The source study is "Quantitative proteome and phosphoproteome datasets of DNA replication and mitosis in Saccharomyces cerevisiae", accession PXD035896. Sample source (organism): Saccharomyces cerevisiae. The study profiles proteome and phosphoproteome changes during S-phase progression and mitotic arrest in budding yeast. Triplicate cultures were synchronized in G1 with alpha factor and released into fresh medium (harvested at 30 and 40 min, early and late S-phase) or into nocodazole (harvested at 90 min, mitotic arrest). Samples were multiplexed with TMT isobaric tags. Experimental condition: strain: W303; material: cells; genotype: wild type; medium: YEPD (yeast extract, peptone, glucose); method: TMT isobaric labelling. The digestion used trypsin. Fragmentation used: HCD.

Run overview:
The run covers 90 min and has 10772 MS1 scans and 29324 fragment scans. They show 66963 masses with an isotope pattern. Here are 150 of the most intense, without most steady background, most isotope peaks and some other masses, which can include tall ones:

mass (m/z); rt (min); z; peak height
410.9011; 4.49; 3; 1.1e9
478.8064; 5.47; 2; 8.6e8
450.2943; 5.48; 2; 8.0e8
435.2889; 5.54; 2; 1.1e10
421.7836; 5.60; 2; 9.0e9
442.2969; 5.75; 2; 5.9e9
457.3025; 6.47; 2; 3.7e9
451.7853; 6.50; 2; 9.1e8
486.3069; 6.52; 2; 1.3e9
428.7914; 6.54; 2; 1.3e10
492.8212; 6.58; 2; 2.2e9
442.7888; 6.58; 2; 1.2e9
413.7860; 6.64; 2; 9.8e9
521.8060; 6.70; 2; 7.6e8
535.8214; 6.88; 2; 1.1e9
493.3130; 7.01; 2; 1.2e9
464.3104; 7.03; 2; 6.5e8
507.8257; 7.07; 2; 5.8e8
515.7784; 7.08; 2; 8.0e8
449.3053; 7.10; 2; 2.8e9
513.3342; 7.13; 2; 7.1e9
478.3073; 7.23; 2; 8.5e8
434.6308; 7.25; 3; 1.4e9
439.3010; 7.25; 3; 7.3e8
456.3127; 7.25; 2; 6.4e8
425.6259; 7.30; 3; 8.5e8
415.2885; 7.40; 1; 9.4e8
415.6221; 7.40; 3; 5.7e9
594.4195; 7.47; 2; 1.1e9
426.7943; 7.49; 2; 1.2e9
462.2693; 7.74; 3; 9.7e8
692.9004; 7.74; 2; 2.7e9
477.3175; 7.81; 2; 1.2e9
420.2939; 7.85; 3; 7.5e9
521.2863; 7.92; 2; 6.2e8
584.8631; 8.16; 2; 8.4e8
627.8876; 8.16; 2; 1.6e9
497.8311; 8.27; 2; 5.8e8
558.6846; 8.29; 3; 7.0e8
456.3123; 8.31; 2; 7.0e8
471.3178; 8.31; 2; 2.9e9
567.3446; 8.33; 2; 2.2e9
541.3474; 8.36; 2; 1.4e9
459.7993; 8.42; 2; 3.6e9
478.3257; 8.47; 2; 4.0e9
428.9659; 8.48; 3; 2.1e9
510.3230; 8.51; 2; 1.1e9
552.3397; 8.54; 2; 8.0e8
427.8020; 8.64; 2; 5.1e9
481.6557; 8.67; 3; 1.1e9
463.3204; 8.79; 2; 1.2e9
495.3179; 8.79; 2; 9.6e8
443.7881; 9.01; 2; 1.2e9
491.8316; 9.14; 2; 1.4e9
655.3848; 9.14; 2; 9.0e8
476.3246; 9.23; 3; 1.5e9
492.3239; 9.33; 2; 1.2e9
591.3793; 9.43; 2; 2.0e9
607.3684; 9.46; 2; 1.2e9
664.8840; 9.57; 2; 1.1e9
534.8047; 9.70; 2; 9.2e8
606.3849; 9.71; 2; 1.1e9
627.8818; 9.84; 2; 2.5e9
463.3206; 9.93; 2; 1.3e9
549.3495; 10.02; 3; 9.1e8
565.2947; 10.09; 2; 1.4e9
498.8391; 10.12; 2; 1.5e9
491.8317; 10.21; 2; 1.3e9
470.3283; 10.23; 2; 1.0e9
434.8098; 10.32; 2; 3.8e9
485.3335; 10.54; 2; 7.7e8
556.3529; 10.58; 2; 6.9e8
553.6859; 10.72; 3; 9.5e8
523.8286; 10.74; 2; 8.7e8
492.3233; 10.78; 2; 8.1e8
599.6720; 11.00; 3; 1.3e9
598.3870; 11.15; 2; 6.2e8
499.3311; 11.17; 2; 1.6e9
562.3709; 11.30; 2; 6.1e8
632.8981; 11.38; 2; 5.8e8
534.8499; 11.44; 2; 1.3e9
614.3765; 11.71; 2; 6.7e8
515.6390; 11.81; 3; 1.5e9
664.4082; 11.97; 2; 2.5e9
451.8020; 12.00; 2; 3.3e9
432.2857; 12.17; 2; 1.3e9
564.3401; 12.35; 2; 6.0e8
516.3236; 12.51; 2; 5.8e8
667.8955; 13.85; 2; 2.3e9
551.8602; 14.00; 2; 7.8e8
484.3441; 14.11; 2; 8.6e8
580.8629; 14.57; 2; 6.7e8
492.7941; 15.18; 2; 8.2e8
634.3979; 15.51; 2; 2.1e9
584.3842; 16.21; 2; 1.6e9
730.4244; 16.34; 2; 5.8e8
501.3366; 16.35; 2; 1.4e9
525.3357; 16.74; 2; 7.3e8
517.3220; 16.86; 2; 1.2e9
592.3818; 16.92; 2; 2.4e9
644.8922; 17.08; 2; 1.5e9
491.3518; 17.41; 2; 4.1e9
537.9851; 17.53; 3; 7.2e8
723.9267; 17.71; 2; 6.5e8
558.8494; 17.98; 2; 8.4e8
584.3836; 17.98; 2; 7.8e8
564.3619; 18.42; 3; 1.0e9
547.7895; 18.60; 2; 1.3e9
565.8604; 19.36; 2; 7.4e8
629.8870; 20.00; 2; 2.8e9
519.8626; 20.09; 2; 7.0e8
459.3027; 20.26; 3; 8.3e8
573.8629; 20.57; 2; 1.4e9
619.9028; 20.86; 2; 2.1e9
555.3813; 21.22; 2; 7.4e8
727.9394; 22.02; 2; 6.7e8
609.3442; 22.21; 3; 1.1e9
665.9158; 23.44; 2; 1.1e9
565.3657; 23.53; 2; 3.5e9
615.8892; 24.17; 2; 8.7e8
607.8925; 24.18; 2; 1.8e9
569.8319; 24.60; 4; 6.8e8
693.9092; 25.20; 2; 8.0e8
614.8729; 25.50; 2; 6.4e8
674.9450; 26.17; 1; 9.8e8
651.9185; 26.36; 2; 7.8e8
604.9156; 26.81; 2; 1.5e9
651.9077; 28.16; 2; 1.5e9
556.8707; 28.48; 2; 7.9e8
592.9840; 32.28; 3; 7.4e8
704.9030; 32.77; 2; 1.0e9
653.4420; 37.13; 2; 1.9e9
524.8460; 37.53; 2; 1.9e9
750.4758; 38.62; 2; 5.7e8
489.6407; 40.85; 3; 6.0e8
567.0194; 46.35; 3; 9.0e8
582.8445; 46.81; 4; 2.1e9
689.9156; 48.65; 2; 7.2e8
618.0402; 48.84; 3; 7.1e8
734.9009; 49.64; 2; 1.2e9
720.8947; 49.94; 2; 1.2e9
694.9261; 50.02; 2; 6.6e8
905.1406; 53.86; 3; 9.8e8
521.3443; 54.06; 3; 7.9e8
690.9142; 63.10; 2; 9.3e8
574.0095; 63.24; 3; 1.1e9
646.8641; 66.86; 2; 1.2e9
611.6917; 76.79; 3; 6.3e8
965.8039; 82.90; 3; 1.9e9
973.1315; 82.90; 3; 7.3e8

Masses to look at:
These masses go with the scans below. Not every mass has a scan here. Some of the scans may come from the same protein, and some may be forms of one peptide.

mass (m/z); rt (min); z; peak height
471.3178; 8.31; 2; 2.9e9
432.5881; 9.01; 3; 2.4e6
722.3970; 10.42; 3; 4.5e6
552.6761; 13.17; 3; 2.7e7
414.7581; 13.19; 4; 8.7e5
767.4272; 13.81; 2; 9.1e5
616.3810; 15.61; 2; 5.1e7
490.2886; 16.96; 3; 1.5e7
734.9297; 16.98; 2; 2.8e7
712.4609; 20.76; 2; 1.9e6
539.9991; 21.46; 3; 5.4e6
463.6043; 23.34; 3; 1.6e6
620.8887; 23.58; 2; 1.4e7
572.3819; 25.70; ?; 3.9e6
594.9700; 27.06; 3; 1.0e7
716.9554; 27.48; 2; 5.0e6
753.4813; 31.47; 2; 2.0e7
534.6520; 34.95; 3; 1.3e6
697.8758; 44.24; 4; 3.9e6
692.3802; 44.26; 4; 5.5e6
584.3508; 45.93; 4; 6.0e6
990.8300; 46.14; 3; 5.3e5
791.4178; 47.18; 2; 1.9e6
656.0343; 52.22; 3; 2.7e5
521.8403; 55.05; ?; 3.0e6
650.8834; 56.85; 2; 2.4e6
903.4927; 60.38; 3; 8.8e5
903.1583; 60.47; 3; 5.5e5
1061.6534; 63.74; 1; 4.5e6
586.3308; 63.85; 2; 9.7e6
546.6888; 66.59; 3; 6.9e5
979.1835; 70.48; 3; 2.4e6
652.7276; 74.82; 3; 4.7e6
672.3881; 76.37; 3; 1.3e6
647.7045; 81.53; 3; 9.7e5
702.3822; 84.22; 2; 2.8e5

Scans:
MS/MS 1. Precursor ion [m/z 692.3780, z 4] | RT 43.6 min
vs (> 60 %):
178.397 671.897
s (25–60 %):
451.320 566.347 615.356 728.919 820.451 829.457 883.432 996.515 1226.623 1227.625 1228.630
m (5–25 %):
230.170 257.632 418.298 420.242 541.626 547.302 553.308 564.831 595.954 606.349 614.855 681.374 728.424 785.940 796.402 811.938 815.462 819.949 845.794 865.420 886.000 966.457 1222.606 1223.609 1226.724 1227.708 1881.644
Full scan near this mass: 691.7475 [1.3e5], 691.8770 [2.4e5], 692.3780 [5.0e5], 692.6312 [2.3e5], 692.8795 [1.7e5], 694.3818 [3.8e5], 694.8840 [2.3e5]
Rank 1: (+304.21)-K(+304.21)FEDTLNNSLLSDDDK(+304.21)
Est. probability: 99%
Alternative assignments: none close
From: MICOS complex subunit MIC19 (MIC19, P43594)
Labelled peaks: {"y1": 451.320, "y2": 566.347, "y3": 681.374, "y4": 796.402, "y5": 883.432, "y6": 996.515, "b4++": 564.831, "b5++": 615.356, "b6++": 671.897, "b7++": 728.919, "b8++": 785.940, "b9++": 829.457, "b10++": 886.000, "y5-H2O": 865.420, "b5-H2O++": 606.349, "b9-H2O++": 820.451}

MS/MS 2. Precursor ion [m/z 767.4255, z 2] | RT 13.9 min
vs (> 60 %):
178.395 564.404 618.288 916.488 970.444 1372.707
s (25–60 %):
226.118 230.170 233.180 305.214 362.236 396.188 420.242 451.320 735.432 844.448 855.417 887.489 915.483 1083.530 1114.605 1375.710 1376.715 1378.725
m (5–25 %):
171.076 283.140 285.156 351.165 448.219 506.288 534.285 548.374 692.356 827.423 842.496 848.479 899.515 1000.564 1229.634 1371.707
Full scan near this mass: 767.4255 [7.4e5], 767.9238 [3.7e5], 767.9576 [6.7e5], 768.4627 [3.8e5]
Rank 1: (+304.21)-DNTGYDLK(+304.21)
Est. probability: 99%
Alternative assignments: none close
From: D-2-hydroxyglutarate--pyruvate transhydrogenase DLD3 (DLD3, P39976) (or a close relative)
Labelled peaks: {"y1": 451.320, "y2": 564.404, "y4": 842.496, "y5": 899.515, "y6": 1000.564, "y7": 1114.605, "b1": 420.242, "b2": 534.285, "b4": 692.356, "b5": 855.417, "b6": 970.444, "b7": 1083.530, "a2": 506.288, "a5": 827.423, "cleaved tag": 305.214}

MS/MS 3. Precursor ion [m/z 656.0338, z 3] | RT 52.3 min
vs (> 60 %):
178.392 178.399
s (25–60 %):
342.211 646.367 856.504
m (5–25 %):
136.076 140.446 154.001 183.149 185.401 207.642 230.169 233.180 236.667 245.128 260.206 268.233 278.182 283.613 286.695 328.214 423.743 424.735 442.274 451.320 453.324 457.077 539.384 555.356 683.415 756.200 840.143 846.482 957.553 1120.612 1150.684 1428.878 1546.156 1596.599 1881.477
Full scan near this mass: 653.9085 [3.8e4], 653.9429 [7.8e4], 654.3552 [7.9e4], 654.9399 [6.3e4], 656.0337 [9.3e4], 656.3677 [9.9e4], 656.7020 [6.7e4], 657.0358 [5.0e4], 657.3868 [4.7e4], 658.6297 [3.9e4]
Rank 1: (+304.21)-HLQYYTPLPFLNR
Est. probability: 99%
Alternative assignments: none close
From: Regulator of calcineurin 2 (RCN2, Q12044)
Labelled peaks: {"y5": 646.367, "y7": 856.504, "y8": 957.553, "y9": 1120.612, "b1": 442.274, "b2": 555.356, "b2++": 278.182, "b3": 683.415, "b3++": 342.211, "b4": 846.482, "b4++": 423.743, "imm Y": 136.076}

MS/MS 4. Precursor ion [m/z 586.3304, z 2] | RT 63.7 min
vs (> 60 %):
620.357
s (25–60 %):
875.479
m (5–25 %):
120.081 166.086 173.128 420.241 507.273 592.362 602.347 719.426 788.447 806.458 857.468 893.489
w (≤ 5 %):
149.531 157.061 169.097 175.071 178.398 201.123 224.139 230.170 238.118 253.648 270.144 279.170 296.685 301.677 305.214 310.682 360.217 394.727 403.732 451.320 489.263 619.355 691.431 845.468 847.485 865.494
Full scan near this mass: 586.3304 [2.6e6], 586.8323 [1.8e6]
Rank 1: (+304.21)-DSLVSSLF
Est. probability: 99%
Alternative assignments: none close
From: High mobility group protein 1 (HMO1, Q03973)
Labelled peaks: {"y1": 166.086, "y2": 279.170, "b1": 420.241, "b2": 507.273, "b3": 620.357, "b4": 719.426, "b5": 806.458, "b6": 893.489, "b2-H2O": 489.263, "b3-H2O": 602.347, "b5-H2O": 788.447, "b6-H2O": 875.479, "a3": 592.362, "a4": 691.431, "a6": 865.494, "int(SS-H2O)": 157.061, "int(SL-CO)": 173.128, "int(SS)": 175.071, "int(SL)": 201.123, "imm F": 120.081, "cleaved tag": 305.214}

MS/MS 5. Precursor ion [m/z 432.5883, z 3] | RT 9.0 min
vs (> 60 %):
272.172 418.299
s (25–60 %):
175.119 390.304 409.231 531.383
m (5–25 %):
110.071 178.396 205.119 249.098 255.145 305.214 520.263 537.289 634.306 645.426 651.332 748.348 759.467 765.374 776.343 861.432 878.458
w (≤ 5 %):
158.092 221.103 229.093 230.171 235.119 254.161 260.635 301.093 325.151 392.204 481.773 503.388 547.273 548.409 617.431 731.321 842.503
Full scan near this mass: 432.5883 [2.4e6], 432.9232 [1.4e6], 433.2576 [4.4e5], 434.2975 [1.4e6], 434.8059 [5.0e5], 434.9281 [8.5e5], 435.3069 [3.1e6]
Rank 1: (+304.21)-LLNNQHPR
Est. probability: 99%
Alternative assignments: none close
From: Regulator of calcineurin 2 (RCN2, Q12044)
Labelled peaks: {"y1": 175.119, "y2": 272.172, "y3": 409.231, "y3++": 205.119, "y4": 537.289, "y5": 651.332, "y6": 765.374, "y7": 878.458, "b1": 418.299, "b2": 531.383, "b3": 645.426, "b4": 759.467, "y1-NH3": 158.092, "y2-H2O": 254.161, "y2-NH3": 255.145, "y3-NH3": 392.204, "y4-NH3": 520.263, "y4-NH3++": 260.635, "y5-NH3": 634.306, "y6-NH3": 748.348, "y7-NH3": 861.432, "a1": 390.304, "a2": 503.388, "a3": 617.431, "int(NN)": 229.093, "int(HP)": 235.119, "imm H": 110.071, "cleaved tag": 305.214}

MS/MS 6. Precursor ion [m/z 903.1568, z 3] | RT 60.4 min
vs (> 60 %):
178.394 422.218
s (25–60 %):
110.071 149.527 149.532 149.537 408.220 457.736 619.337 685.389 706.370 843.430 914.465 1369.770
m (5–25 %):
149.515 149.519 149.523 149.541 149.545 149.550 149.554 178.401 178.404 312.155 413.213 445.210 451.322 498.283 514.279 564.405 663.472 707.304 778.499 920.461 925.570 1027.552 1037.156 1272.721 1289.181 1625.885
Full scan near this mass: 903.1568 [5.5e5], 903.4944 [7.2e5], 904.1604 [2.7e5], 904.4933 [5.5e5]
Rank 1: (+304.21)-GAADSHAIPVDPPSYFDVLK(+304.21)
Est. probability: 99%
Alternative assignments: none close
From: Arrestin-related trafficking adapter 6 (ALY1, P36117)
Labelled peaks: {"y1": 451.322, "y2": 564.405, "y3": 663.472, "y4": 778.499, "y5": 925.570, "y8": 1272.721, "y9": 1369.770, "y9++": 685.389, "b4": 619.337, "b5": 706.370, "b6": 843.430, "b6++": 422.218, "b7": 914.465, "b7++": 457.736, "b8": 1027.552, "b8++": 514.279, "b6-H2O++": 413.213, "int(PVD)": 312.155, "int(PPSY)": 445.210, "int(PPSYFD)": 707.304, "imm H": 110.071}

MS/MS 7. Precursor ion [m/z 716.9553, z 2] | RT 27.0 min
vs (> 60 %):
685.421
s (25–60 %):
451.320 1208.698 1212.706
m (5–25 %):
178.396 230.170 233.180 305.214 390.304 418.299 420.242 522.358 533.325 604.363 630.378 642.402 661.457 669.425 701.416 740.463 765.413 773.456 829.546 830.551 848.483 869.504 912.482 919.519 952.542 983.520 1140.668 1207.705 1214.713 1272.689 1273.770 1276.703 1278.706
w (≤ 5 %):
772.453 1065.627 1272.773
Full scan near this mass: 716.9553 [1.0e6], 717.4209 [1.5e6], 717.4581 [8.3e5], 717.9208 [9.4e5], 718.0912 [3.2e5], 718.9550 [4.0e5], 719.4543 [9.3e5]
Rank 1: (+304.21)-DLAPAPLK(+304.21)
Est. probability: 99%
Alternative assignments: none close
From: Transcription elongation factor S-II (DST1, P07273)
Labelled peaks: {"y1": 451.320, "y3": 661.457, "y5": 829.546, "b1": 420.242, "b2": 533.325, "b3": 604.363, "b4": 701.416, "b5": 772.453, "b6": 869.504, "cleaved tag": 305.214}

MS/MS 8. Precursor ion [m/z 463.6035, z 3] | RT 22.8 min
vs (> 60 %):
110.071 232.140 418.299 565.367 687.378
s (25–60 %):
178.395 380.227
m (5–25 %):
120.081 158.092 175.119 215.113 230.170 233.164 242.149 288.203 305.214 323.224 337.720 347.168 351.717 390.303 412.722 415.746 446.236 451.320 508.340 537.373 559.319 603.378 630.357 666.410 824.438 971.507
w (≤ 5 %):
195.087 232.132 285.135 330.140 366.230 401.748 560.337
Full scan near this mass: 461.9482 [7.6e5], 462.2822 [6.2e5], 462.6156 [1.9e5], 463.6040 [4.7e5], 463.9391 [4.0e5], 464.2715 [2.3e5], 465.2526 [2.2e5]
Rank 1: (+304.21)-LFHGALVDGR
Est. probability: 99%
Alternative assignments: none close
From: Uncharacterized protein YHR127W (YHR127W, P38833)
Labelled peaks: {"y1": 175.119, "y2": 232.140, "y3": 347.168, "y4": 446.236, "y5": 559.319, "y6": 630.357, "y7": 687.378, "y8": 824.438, "y8++": 412.722, "y9": 971.507, "b1": 418.299, "b2": 565.367, "b3++": 351.717, "b4++": 380.227, "b5++": 415.746, "y1-NH3": 158.092, "y2-NH3": 215.113, "y3-NH3": 330.140, "a1": 390.303, "a2": 537.373, "int(HG)": 195.087, "int(GAL)": 242.149, "int(FH)": 285.135, "imm H": 110.071, "imm F": 120.081, "cleaved tag": 305.214}

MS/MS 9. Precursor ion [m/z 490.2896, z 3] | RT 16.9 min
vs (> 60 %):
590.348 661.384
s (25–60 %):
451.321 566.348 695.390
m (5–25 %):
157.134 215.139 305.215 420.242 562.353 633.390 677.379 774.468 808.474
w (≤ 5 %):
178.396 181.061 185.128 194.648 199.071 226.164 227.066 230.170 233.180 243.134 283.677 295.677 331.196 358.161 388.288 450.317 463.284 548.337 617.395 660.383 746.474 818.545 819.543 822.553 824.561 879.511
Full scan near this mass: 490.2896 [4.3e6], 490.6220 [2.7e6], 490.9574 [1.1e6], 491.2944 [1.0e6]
Rank 1: (+304.21)-DAVALEDK(+304.21)
Est. probability: 99%
Alternative assignments: none close
From: Large ribosomal subunit protein mL54 (MRPL37, P36532)
Labelled peaks: {"y1": 451.321, "y1++": 226.164, "y2": 566.348, "y2++": 283.677, "y3": 695.390, "y4": 808.474, "y5": 879.511, "b1": 420.242, "b3": 590.348, "b4": 661.384, "b5": 774.468, "y2-H2O": 548.337, "y3-H2O": 677.379, "a2": 463.284, "a3": 562.353, "a4": 633.390, "a5": 746.474, "int(AL-CO)": 157.134, "int(AL)": 185.128, "int(LE-CO)": 215.139, "int(LE)": 243.134, "int(LED)": 358.161, "cleaved tag": 305.215}

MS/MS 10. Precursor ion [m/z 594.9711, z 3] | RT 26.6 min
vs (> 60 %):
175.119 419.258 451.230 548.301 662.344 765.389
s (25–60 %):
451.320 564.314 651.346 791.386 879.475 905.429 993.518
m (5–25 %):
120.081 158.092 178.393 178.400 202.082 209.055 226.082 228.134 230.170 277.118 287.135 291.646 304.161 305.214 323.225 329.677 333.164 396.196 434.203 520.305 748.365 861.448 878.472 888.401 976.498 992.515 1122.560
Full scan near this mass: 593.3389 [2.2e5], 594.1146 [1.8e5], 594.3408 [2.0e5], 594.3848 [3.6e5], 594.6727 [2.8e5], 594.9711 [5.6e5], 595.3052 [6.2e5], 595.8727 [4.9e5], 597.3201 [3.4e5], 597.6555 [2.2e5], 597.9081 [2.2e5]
Rank 1: (+304.21)-NENENLNSIFER
Est. probability: 99%
Alternative assignments: none close
From: SWI5-dependent HO expression protein 3 (SHE3, P38272)
Labelled peaks: {"y1": 175.119, "y2": 304.161, "y3": 451.230, "y4": 564.314, "y5": 651.346, "y6": 765.389, "y7": 878.472, "y8": 992.515, "b1": 419.258, "b2": 548.301, "b3": 662.344, "b4": 791.386, "b5": 905.429, "y1-NH3": 158.092, "y2-NH3": 287.135, "y3-NH3": 434.203, "y6-NH3": 748.365, "y7-NH3": 861.448, "b5-NH3": 888.401, "a2": 520.305, "int(NS)": 202.082, "int(NL)": 228.134, "int(FE)": 277.118, "imm F": 120.081, "cleaved tag": 305.214}

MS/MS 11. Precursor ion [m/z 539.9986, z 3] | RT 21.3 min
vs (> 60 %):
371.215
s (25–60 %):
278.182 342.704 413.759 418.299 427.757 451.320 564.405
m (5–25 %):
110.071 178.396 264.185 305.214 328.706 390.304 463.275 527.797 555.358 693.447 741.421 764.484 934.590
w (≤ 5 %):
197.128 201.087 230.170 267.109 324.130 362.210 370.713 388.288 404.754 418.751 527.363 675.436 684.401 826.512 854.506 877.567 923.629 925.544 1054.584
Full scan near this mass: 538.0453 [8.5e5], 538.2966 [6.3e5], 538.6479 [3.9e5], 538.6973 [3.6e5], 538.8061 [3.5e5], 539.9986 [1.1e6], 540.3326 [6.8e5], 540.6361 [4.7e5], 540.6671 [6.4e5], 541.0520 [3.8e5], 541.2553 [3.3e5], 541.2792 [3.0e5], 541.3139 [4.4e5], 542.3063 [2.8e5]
Rank 1: (+304.21)-IHEGLAEIK(+304.21)
Est. probability: 99%
Alternative assignments: none close
From: Argininosuccinate lyase (ARG4, P04076)
Labelled peaks: {"y1": 451.320, "y2": 564.405, "y3": 693.447, "y4": 764.484, "y5": 877.567, "y6": 934.590, "b1": 418.299, "b2": 555.358, "b2++": 278.182, "b3": 684.401, "b3++": 342.704, "b4": 741.421, "b4++": 371.215, "b5": 854.506, "b5++": 427.757, "b6": 925.544, "b6++": 463.275, "b7": 1054.584, "b7++": 527.797, "y3-H2O": 675.436, "b4-H2O++": 362.210, "b5-H2O++": 418.751, "a1": 390.304, "a2": 527.363, "a5": 826.512, "int(AE)": 201.087, "int(HE)": 267.109, "int(HEG)": 324.130, "imm H": 110.071, "cleaved tag": 305.214}

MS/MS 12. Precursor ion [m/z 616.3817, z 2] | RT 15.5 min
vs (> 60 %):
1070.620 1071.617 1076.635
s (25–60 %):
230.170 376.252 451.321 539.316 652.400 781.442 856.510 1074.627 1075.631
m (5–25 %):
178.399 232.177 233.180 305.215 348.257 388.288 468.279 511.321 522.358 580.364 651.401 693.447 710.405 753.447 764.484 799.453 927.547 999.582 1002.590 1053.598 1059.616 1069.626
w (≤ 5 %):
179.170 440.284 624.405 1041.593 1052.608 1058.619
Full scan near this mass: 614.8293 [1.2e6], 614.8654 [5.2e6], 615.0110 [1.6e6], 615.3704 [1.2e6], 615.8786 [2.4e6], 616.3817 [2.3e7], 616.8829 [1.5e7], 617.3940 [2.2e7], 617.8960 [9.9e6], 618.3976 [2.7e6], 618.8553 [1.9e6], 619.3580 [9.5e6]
Rank 1: no confident match

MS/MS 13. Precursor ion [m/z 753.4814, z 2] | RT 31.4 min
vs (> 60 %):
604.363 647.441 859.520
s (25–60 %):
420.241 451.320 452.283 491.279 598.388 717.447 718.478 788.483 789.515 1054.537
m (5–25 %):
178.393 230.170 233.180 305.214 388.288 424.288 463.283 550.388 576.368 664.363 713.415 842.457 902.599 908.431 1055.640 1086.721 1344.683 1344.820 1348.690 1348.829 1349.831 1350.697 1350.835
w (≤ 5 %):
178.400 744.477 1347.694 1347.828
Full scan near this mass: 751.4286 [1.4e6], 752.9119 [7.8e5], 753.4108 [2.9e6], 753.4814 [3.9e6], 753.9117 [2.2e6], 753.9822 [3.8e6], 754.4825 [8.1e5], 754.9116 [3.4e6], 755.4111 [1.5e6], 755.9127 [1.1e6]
Rank 1: (+304.21)-DAIIAAPVK(+304.21)
Est. probability: 99%
Alternative assignments: none close
From: High mobility group protein 1 (HMO1, Q03973)
Labelled peaks: {"y1": 451.320, "y2": 550.388, "y3": 647.441, "y4": 718.478, "y5": 789.515, "y6": 902.599, "y8": 1086.721, "b1": 420.241, "b2": 491.279, "b3": 604.363, "b4": 717.447, "b5": 788.483, "b6": 859.520, "b8": 1055.640, "a2": 463.283, "a3": 576.368, "precursor-H2O++": 744.477, "cleaved tag": 305.214}

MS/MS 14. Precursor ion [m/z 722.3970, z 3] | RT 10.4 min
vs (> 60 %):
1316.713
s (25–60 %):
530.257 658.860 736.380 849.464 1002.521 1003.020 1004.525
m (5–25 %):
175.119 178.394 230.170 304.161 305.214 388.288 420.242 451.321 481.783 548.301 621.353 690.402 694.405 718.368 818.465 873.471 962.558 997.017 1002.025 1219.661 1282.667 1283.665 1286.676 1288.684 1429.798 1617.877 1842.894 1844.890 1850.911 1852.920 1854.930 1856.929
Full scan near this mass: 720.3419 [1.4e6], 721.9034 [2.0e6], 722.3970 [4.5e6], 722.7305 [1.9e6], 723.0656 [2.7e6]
Rank 1: (+304.21)-DQSTLPQEK(+304.21)PEER
Est. probability: 99%
Alternative assignments: none close
From: 60S ribosome subunit biogenesis protein NOP8 (NOP8, Q08287)
Labelled peaks: {"y1": 175.119, "y2": 304.161, "y4": 530.257, "y5": 962.558, "y5++": 481.783, "y7": 1219.661, "y8": 1316.713, "y8++": 658.860, "y9": 1429.798, "y11": 1617.877, "y12++": 873.471, "b1": 420.242, "b2": 548.301, "b4": 736.380, "b5": 849.464, "b9++": 818.465, "b4-H2O": 718.368, "cleaved tag": 305.214}

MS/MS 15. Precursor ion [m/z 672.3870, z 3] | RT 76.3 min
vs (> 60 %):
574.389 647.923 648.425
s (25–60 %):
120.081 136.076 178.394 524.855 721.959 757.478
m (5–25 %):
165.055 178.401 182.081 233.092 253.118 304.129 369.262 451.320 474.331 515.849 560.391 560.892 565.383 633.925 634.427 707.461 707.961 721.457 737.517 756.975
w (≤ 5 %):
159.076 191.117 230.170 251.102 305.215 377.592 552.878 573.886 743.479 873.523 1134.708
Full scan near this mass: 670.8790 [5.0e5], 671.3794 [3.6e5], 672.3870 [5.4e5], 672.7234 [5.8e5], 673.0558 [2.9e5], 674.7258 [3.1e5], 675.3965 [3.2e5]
Rank 1: (+304.21)-K(+304.21)PLTVFFAYSAY
Est. probability: 99%
Alternative assignments: none close
From: High mobility group protein 1 (HMO1, Q03973)
Labelled peaks: {"y1": 182.081, "y2": 253.118, "b1": 737.517, "b1++": 369.262, "b3++": 474.331, "b4++": 524.855, "b5++": 574.389, "b6++": 647.923, "b7++": 721.457, "b8++": 756.975, "b4-H2O++": 515.849, "b5-H2O++": 565.383, "int(SA)": 159.076, "int(YS-H2O)": 233.092, "int(YS)": 251.102, "imm F": 120.081, "imm Y": 136.076, "cleaved tag": 305.215, "b6++ iso1": 648.425}

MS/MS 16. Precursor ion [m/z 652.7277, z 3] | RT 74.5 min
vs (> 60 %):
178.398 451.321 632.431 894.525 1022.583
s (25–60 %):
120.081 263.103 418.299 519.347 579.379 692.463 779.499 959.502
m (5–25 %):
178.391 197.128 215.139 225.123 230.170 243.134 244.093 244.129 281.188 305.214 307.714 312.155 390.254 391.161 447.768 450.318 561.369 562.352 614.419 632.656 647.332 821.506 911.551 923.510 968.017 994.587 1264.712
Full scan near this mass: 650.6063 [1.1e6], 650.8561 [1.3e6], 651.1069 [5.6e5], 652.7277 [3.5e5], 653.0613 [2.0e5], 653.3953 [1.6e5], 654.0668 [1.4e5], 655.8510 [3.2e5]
Rank 1: (+304.21)-LTLFDQLELQK(+304.21)
Est. probability: 99%
Alternative assignments: none close
From: MICOS complex subunit MIC19 (MIC19, P43594)
Labelled peaks: {"y1": 451.321, "y2": 579.379, "y3": 692.463, "y4": 821.506, "b1": 418.299, "b2": 519.347, "b3": 632.431, "b4": 779.499, "b5": 894.525, "b6": 1022.583, "b8": 1264.712, "y2-H2O": 561.369, "y2-NH3": 562.352, "b3-H2O": 614.419, "a6": 994.587, "int(TL-H2O)": 197.128, "int(TL)": 215.139, "int(LE-H2O)": 225.123, "int(LE)": 243.134, "int(DQ)": 244.093, "int(FD)": 263.103, "int(FDQ)": 391.161, "imm F": 120.081, "cleaved tag": 305.214}

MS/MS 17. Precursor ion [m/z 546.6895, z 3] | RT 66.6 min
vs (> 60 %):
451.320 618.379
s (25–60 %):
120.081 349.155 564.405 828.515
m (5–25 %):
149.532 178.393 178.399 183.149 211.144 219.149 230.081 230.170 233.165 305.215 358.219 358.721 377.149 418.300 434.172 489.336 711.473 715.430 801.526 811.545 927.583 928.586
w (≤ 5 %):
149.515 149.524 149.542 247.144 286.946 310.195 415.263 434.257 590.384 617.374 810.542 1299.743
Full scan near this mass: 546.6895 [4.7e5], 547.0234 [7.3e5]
Rank 1: (+304.21)-LAEPIVFLK(+304.21)
Est. probability: 99%
Alternative assignments: none close
From: Arrestin-related trafficking adapter 6 (ALY1, P36117)
Labelled peaks: {"y1": 451.320, "y2": 564.405, "y3": 711.473, "y4": 810.542, "b1": 418.300, "b2": 489.336, "b3": 618.379, "b4": 715.430, "b5": 828.515, "b6": 927.583, "a3": 590.384, "int(PI-CO)": 183.149, "int(PI)": 211.144, "int(VF-CO)": 219.149, "int(VF)": 247.144, "imm F": 120.081, "cleaved tag": 305.215}

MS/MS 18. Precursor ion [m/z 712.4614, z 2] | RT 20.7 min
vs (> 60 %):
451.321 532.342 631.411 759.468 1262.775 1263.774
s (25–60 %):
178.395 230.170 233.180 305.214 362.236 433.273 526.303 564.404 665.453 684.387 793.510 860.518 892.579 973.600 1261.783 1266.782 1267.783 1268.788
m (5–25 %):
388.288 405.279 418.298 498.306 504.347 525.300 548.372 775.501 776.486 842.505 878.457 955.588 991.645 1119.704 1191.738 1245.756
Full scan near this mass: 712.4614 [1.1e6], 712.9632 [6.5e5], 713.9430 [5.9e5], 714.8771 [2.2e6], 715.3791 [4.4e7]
Rank 1: (+304.21)-GAVVQTLK(+304.21)
Est. probability: 99%
Alternative assignments: none close
From: SWI5-dependent HO expression protein 3 (SHE3, P38272)
Labelled peaks: {"y1": 451.321, "y2": 564.404, "y3": 665.453, "y4": 793.510, "y5": 892.579, "y6": 991.645, "b1": 362.236, "b2": 433.273, "b3": 532.342, "b4": 631.411, "b5": 759.468, "b6": 860.518, "b7": 973.600, "y4-H2O": 775.501, "y4-NH3": 776.486, "b6-H2O": 842.505, "b7-H2O": 955.588, "a2": 405.279, "a3": 504.347, "cleaved tag": 305.214}

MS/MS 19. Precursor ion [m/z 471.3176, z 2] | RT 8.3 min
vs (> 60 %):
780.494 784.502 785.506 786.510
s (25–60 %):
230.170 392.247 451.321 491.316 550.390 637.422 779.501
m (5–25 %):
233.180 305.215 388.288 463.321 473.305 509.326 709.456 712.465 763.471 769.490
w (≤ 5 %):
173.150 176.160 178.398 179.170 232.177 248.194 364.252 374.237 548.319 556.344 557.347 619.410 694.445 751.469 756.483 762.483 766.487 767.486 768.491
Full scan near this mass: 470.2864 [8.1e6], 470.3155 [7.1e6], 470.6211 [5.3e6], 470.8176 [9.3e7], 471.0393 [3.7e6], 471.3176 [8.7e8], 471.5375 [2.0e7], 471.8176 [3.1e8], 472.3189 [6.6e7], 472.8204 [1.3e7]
Rank 1: none found

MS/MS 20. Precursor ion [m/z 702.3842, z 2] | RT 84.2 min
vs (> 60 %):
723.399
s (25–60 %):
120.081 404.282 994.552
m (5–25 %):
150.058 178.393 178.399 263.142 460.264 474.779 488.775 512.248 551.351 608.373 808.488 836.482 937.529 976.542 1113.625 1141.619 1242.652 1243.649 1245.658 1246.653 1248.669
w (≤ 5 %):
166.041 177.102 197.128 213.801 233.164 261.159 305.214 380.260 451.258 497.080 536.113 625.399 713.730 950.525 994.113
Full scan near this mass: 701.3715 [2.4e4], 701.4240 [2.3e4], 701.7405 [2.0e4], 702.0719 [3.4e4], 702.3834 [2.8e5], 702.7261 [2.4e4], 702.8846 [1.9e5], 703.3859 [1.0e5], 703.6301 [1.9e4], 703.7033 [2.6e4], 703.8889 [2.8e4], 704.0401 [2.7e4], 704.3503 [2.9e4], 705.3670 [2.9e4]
Rank 1: (+304.21)-VFGDLTGFLM
Est. probability: 99%
Alternative assignments: none close
From: Argininosuccinate lyase (ARG4, P04076)
Labelled peaks: {"y1": 150.058, "y2": 263.142, "b1": 404.282, "b2": 551.351, "b3": 608.373, "b4": 723.399, "b5": 836.482, "b6": 937.529, "b7": 994.552, "b8": 1141.619, "b7-H2O": 976.542, "a5": 808.488, "a8": 1113.625, "int(FL-CO)": 233.164, "int(FL)": 261.159, "imm F": 120.081, "cleaved tag": 305.214}

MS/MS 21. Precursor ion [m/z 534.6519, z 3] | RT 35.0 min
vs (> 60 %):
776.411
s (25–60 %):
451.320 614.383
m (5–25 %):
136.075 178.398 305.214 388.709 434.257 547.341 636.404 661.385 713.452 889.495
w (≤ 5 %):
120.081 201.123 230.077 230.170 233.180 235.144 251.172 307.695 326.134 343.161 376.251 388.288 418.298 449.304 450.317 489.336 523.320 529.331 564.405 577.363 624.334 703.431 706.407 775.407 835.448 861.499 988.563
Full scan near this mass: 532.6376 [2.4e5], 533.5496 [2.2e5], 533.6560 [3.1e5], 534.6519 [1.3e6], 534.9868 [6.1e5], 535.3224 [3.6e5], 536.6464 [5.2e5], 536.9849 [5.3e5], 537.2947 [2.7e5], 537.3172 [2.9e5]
Rank 1: (+304.21)-ELNDLVYK(+304.21)
Est. probability: 99%
Alternative assignments: none close
From: 60S ribosome subunit biogenesis protein NOP8 (NOP8, Q08287)
Labelled peaks: {"y1": 451.320, "y2": 614.383, "y2++": 307.695, "y3": 713.452, "b1": 434.257, "b2": 547.341, "b3": 661.385, "b4": 776.411, "b5": 889.495, "b6": 988.563, "b2-H2O": 529.331, "a5": 861.499, "int(ND)": 230.077, "int(LND)": 343.161, "imm Y": 136.075, "cleaved tag": 305.214}

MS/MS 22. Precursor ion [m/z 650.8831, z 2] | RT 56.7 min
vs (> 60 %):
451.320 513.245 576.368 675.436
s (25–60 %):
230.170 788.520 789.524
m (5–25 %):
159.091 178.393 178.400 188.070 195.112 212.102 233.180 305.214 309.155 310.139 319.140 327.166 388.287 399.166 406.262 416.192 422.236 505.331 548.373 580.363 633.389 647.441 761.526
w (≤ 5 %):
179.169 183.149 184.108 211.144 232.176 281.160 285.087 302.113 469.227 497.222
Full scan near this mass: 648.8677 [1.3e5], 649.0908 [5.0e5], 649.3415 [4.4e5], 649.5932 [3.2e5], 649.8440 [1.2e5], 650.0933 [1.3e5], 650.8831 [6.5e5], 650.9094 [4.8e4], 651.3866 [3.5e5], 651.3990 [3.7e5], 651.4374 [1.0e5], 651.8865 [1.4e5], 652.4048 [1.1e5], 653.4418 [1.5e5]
Rank 1: (+304.21)-TVAVLPPNW
Est. probability: 99%
Alternative assignments: none close
From: Small ribosomal subunit protein uS15 (RPS13, P05756)
Labelled peaks: {"y2": 319.140, "y3": 416.192, "y4": 513.245, "b1": 406.262, "b2": 505.331, "b3": 576.368, "b4": 675.436, "b5": 788.520, "y2-NH3": 302.113, "y3-NH3": 399.166, "a3": 548.373, "a4": 647.441, "int(LP-CO)": 183.149, "int(PN-CO)": 184.108, "int(PP)": 195.112, "int(LP)": 211.144, "int(PN)": 212.102, "int(PPN)": 309.155, "int(LPPN)": 422.236, "imm W": 159.091, "cleaved tag": 305.214}

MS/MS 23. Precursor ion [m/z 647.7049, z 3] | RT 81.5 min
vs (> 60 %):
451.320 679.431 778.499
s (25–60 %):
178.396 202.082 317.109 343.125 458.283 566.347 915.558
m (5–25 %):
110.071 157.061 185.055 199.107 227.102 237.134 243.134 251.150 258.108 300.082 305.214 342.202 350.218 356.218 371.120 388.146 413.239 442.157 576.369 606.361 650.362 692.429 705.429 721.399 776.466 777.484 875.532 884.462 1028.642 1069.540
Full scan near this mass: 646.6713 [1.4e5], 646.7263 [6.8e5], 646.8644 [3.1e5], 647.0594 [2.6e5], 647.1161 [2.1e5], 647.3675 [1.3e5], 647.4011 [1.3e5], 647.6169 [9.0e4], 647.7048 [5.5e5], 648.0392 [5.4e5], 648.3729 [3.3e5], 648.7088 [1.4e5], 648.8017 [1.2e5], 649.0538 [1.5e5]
Rank 1: SNDAAVLEILHVLDK(+304.21)
Est. probability: 99%
Alternative assignments: none close
From: Transcription elongation factor S-II (DST1, P07273)
Labelled peaks: {"y1": 451.320, "y2": 566.347, "y3": 679.431, "y4": 778.499, "y5": 915.558, "y5++": 458.283, "y6": 1028.642, "y9++": 692.429, "y11++": 777.484, "b2": 202.082, "b3": 317.109, "b4": 388.146, "b2-NH3": 185.055, "b3-NH3": 300.082, "b4-NH3": 371.120, "b5-NH3": 442.157, "int(HV)": 237.134, "int(LE)": 243.134, "int(LH)": 251.150, "int(DAA)": 258.108, "int(VLE)": 342.202, "int(LHV)": 350.218, "int(LEI)": 356.218, "int(AVLE)": 413.239, "imm H": 110.071, "cleaved tag": 305.214}

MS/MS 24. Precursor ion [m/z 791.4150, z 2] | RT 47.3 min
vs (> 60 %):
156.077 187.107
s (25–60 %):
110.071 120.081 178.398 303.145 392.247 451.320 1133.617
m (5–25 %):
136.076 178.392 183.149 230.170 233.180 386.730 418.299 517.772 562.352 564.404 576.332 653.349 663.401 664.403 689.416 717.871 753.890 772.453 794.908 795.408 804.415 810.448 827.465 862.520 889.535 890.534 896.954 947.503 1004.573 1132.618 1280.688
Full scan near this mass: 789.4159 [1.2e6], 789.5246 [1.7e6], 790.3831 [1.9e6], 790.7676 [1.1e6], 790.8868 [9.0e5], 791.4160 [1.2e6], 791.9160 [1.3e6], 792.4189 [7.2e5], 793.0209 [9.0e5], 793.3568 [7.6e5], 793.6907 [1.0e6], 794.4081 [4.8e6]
Rank 1: (+304.21)-SPSITVNEFFH
Est. probability: 99%
Alternative assignments: none close
From: Regulator of calcineurin 2 (RCN2, Q12044)
Labelled peaks: {"y1": 156.077, "y2": 303.145, "b1": 392.247, "b3": 576.332, "b4": 689.416, "b6": 889.535, "b8": 1132.618, "b5-H2O": 772.453, "imm H": 110.071, "imm F": 120.081}

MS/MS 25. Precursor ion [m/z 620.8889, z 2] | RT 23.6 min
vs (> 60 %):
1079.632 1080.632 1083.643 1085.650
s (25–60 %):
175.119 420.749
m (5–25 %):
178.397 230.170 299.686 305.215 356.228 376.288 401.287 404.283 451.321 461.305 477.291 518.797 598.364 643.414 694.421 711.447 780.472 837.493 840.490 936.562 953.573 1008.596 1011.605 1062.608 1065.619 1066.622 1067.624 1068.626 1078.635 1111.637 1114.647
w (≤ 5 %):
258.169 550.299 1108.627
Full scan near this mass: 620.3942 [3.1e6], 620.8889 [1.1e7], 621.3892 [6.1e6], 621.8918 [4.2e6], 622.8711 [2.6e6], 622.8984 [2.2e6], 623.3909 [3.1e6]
Rank 1: (+304.21)-VGHLELLR
Est. probability: 99%
Alternative assignments: none close
From: Uncharacterized protein YLR363W-A (YLR363W-A, Q3E747)
Labelled peaks: {"y1": 175.119, "y3": 401.287, "y5": 643.414, "y6": 780.472, "y7": 837.493, "b1": 404.283, "b2": 461.305, "b3": 598.364, "b4": 711.447, "b4++": 356.228, "b5": 840.490, "b5++": 420.749, "b6": 953.573, "b6++": 477.291, "a1": 376.288, "cleaved tag": 305.215}

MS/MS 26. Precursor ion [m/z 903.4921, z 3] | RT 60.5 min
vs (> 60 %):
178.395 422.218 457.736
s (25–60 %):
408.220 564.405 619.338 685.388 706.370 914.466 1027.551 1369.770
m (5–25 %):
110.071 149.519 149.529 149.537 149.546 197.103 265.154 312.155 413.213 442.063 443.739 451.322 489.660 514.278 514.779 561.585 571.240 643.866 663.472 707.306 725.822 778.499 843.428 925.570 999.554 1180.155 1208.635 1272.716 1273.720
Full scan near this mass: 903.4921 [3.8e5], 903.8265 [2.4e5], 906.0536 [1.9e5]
Rank 1: (+304.21)-GAADSHAIPVDPPSYFDVLK(+304.21) via the M+1 peak
Est. probability: 99%
Alternative assignments: none close
From: Arrestin-related trafficking adapter 6 (ALY1, P36117)
Labelled peaks: {"y1": 451.322, "y2": 564.405, "y3": 663.472, "y4": 778.499, "y5": 925.570, "y8": 1272.716, "y9": 1369.770, "y9++": 685.388, "b4": 619.338, "b5": 706.370, "b6": 843.428, "b6++": 422.218, "b7": 914.466, "b7++": 457.736, "b8": 1027.551, "b8++": 514.278, "b6-H2O++": 413.213, "a8": 999.554, "int(PVD)": 312.155, "int(PPSYFD)": 707.306, "imm H": 110.071, "b8++ iso1": 514.779, "y8 iso1": 1273.720}

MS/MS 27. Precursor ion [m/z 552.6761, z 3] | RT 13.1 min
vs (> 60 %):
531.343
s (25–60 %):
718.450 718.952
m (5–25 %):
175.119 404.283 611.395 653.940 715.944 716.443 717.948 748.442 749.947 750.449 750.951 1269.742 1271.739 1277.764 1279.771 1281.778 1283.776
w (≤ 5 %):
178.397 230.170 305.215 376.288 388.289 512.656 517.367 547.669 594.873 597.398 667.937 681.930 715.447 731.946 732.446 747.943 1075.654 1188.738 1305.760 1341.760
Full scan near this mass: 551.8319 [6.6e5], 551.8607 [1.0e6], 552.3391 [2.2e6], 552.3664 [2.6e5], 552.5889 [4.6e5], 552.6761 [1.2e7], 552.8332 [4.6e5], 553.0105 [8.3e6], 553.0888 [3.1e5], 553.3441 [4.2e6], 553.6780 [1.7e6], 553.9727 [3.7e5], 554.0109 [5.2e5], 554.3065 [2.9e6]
Rank 1: (+304.21)-VITGNK(+304.21)IM(+15.99)R
Est. probability: 90%
Alternative assignments: none close
From: Small ribosomal subunit protein uS15 (RPS13, P05756)
Labelled peaks: {"y1": 175.119, "b1": 404.283, "b2": 517.367, "b6++": 611.395, "b7++": 667.937, "y7-CH4SO": 1075.654, "y8-CH4SO": 1188.738, "b8-H2O++": 732.446, "a1": 376.288, "precursor-CH4SO+++": 531.343, "cleaved tag": 305.215}

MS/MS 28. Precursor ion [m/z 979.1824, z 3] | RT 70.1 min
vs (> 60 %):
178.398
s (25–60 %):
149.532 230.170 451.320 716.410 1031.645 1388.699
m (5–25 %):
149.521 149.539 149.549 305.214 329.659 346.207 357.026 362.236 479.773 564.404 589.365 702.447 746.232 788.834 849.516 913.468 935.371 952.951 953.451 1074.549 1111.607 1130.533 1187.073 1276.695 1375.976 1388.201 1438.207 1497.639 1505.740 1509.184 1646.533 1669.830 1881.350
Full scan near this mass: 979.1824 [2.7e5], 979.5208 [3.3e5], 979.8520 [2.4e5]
Rank 1: (+304.21)-GIGGIFFDDYDERDPQEILK(+304.21)
Est. probability: 90%
Alternative assignments: none close
From: Oxygen-dependent coproporphyrinogen-III oxidase (HEM13, P11353)
Labelled peaks: {"y1": 451.320, "y2": 564.404, "y6": 1031.645, "y9++": 716.410, "b1": 362.236, "b4": 589.365, "b5": 702.447, "b6": 849.516, "b8": 1111.607, "b14++": 952.951, "cleaved tag": 305.214, "b14++ iso1": 953.451}

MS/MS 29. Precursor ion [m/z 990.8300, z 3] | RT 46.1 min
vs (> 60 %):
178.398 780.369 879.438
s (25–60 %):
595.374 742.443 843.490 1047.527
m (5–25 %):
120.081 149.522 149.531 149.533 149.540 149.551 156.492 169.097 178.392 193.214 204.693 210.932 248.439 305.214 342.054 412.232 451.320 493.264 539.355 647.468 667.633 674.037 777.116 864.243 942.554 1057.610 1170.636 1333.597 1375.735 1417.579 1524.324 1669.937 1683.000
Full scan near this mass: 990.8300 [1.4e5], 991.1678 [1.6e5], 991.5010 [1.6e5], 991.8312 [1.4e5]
Rank 1: (+304.21)-SDSADVPAFSNSNGFNNVTFGSK(+304.21)
Est. probability: 90%
Alternative assignments: none close
From: Nucleoporin NUP53 (NUP53, Q03790)
Labelled peaks: {"y1": 451.320, "y3": 595.374, "y4": 742.443, "y5": 843.490, "y6": 942.554, "y8": 1170.636, "b5": 780.369, "b6": 879.438, "b8": 1047.527, "int(PA)": 169.097, "imm F": 120.081, "cleaved tag": 305.214}

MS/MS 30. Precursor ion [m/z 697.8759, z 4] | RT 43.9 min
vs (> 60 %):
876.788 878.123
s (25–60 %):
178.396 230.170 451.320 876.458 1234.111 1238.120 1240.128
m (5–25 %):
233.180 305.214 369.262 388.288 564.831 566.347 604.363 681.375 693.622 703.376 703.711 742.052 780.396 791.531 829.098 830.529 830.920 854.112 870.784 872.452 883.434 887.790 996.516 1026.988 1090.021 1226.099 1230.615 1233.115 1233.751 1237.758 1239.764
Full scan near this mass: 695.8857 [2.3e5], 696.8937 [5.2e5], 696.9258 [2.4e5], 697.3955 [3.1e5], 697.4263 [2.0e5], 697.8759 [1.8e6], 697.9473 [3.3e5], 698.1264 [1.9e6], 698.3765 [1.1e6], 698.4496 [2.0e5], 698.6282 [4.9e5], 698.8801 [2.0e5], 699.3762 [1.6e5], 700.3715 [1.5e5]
Rank 1: unidentified

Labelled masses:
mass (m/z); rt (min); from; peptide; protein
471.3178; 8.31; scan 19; no label; -
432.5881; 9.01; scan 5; (+304.21)-LLNNQHPR; RCN2
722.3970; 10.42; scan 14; (+304.21)-DQSTLPQEK(+304.21)PEER; NOP8
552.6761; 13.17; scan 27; (+304.21)-VITGNK(+304.21)IM(+15.99)R; RPS13
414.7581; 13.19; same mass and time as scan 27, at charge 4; (+304.21)-VITGNK(+304.21)IM(+15.99)R; RPS13
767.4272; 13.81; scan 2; (+304.21)-DNTGYDLK(+304.21); DLD3 (or a close relative)
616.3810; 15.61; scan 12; no label; -
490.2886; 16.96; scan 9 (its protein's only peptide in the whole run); (+304.21)-DAVALEDK(+304.21); MRPL37 (rests on one peptide)
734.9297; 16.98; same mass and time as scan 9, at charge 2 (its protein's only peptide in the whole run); (+304.21)-DAVALEDK(+304.21); MRPL37 (rests on one peptide)
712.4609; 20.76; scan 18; (+304.21)-GAVVQTLK(+304.21); SHE3
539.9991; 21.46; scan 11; (+304.21)-IHEGLAEIK(+304.21); ARG4
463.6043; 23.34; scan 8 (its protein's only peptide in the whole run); (+304.21)-LFHGALVDGR; YHR127W (rests on one peptide)
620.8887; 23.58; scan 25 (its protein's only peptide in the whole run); (+304.21)-VGHLELLR; YLR363W-A (rests on one peptide)
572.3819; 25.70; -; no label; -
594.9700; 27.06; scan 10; (+304.21)-NENENLNSIFER; SHE3
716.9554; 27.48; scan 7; (+304.21)-DLAPAPLK(+304.21); DST1
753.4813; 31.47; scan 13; (+304.21)-DAIIAAPVK(+304.21); HMO1
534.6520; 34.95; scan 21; (+304.21)-ELNDLVYK(+304.21); NOP8
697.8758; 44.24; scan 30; no label; -
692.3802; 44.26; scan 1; (+304.21)-K(+304.21)FEDTLNNSLLSDDDK(+304.21); MIC19
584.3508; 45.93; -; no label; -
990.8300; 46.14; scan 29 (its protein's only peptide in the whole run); (+304.21)-SDSADVPAFSNSNGFNNVTFGSK(+304.21); NUP53 (rests on one peptide)
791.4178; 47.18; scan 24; (+304.21)-SPSITVNEFFH; RCN2
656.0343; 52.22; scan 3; (+304.21)-HLQYYTPLPFLNR; RCN2
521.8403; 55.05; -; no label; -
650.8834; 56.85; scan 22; (+304.21)-TVAVLPPNW; RPS13
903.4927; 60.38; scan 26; (+304.21)-GAADSHAIPVDPPSYFDVLK(+304.21) via the M+1 peak; ALY1
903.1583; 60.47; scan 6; (+304.21)-GAADSHAIPVDPPSYFDVLK(+304.21); ALY1
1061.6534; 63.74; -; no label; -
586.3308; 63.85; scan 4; (+304.21)-DSLVSSLF; HMO1
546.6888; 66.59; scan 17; (+304.21)-LAEPIVFLK(+304.21); ALY1
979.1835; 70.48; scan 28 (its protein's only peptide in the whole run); (+304.21)-GIGGIFFDDYDERDPQEILK(+304.21); HEM13 (rests on one peptide)
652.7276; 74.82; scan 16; (+304.21)-LTLFDQLELQK(+304.21); MIC19
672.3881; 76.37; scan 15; (+304.21)-K(+304.21)PLTVFFAYSAY; HMO1
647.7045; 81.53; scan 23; SNDAAVLEILHVLDK(+304.21); DST1
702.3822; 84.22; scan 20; (+304.21)-VFGDLTGFLM; ARG4

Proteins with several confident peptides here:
- Scans 1 and 16: 2 peptides of MICOS complex subunit MIC19 (MIC19, P43594). These scans cover residues 70-85 and 107-117 of its 170 residues.
- Scans 3, 5 and 24: 3 peptides of Regulator of calcineurin 2 (RCN2, Q12044). These scans cover residues 44-56, 94-101 and 255-265 of its 265 residues.
- Scans 4, 13 and 15: 3 peptides of High mobility group protein 1 (HMO1, Q03973). These scans cover residues 14-21, 85-93 and 108-119 of its 246 residues.
- Scans 6, 17 and 26: 2 peptides of Arrestin-related trafficking adapter 6 (ALY1, P36117). These scans cover residues 42-50 and 672-691 of its 915 residues.
- Scans 7 and 23: 2 peptides of Transcription elongation factor S-II (DST1, P07273). These scans cover residues 18-32 and 235-242 of its 309 residues.
- Scans 10 and 18: 2 peptides of SWI5-dependent HO expression protein 3 (SHE3, P38272). These scans cover residues 93-104 and 283-290 of its 425 residues.
- Scans 11 and 20: 2 peptides of Argininosuccinate lyase (ARG4, P04076). These scans cover residues 63-71 and 305-314 of its 463 residues.
- Scans 14 and 21: 2 peptides of 60S ribosome subunit biogenesis protein NOP8 (NOP8, Q08287). These scans cover residues 177-184 and 304-316 of its 484 residues.
- Scans 22 and 27: 2 peptides of Small ribosomal subunit protein uS15 (RPS13, P05756). These scans cover residues 65-73 and 131-139 of its 151 residues.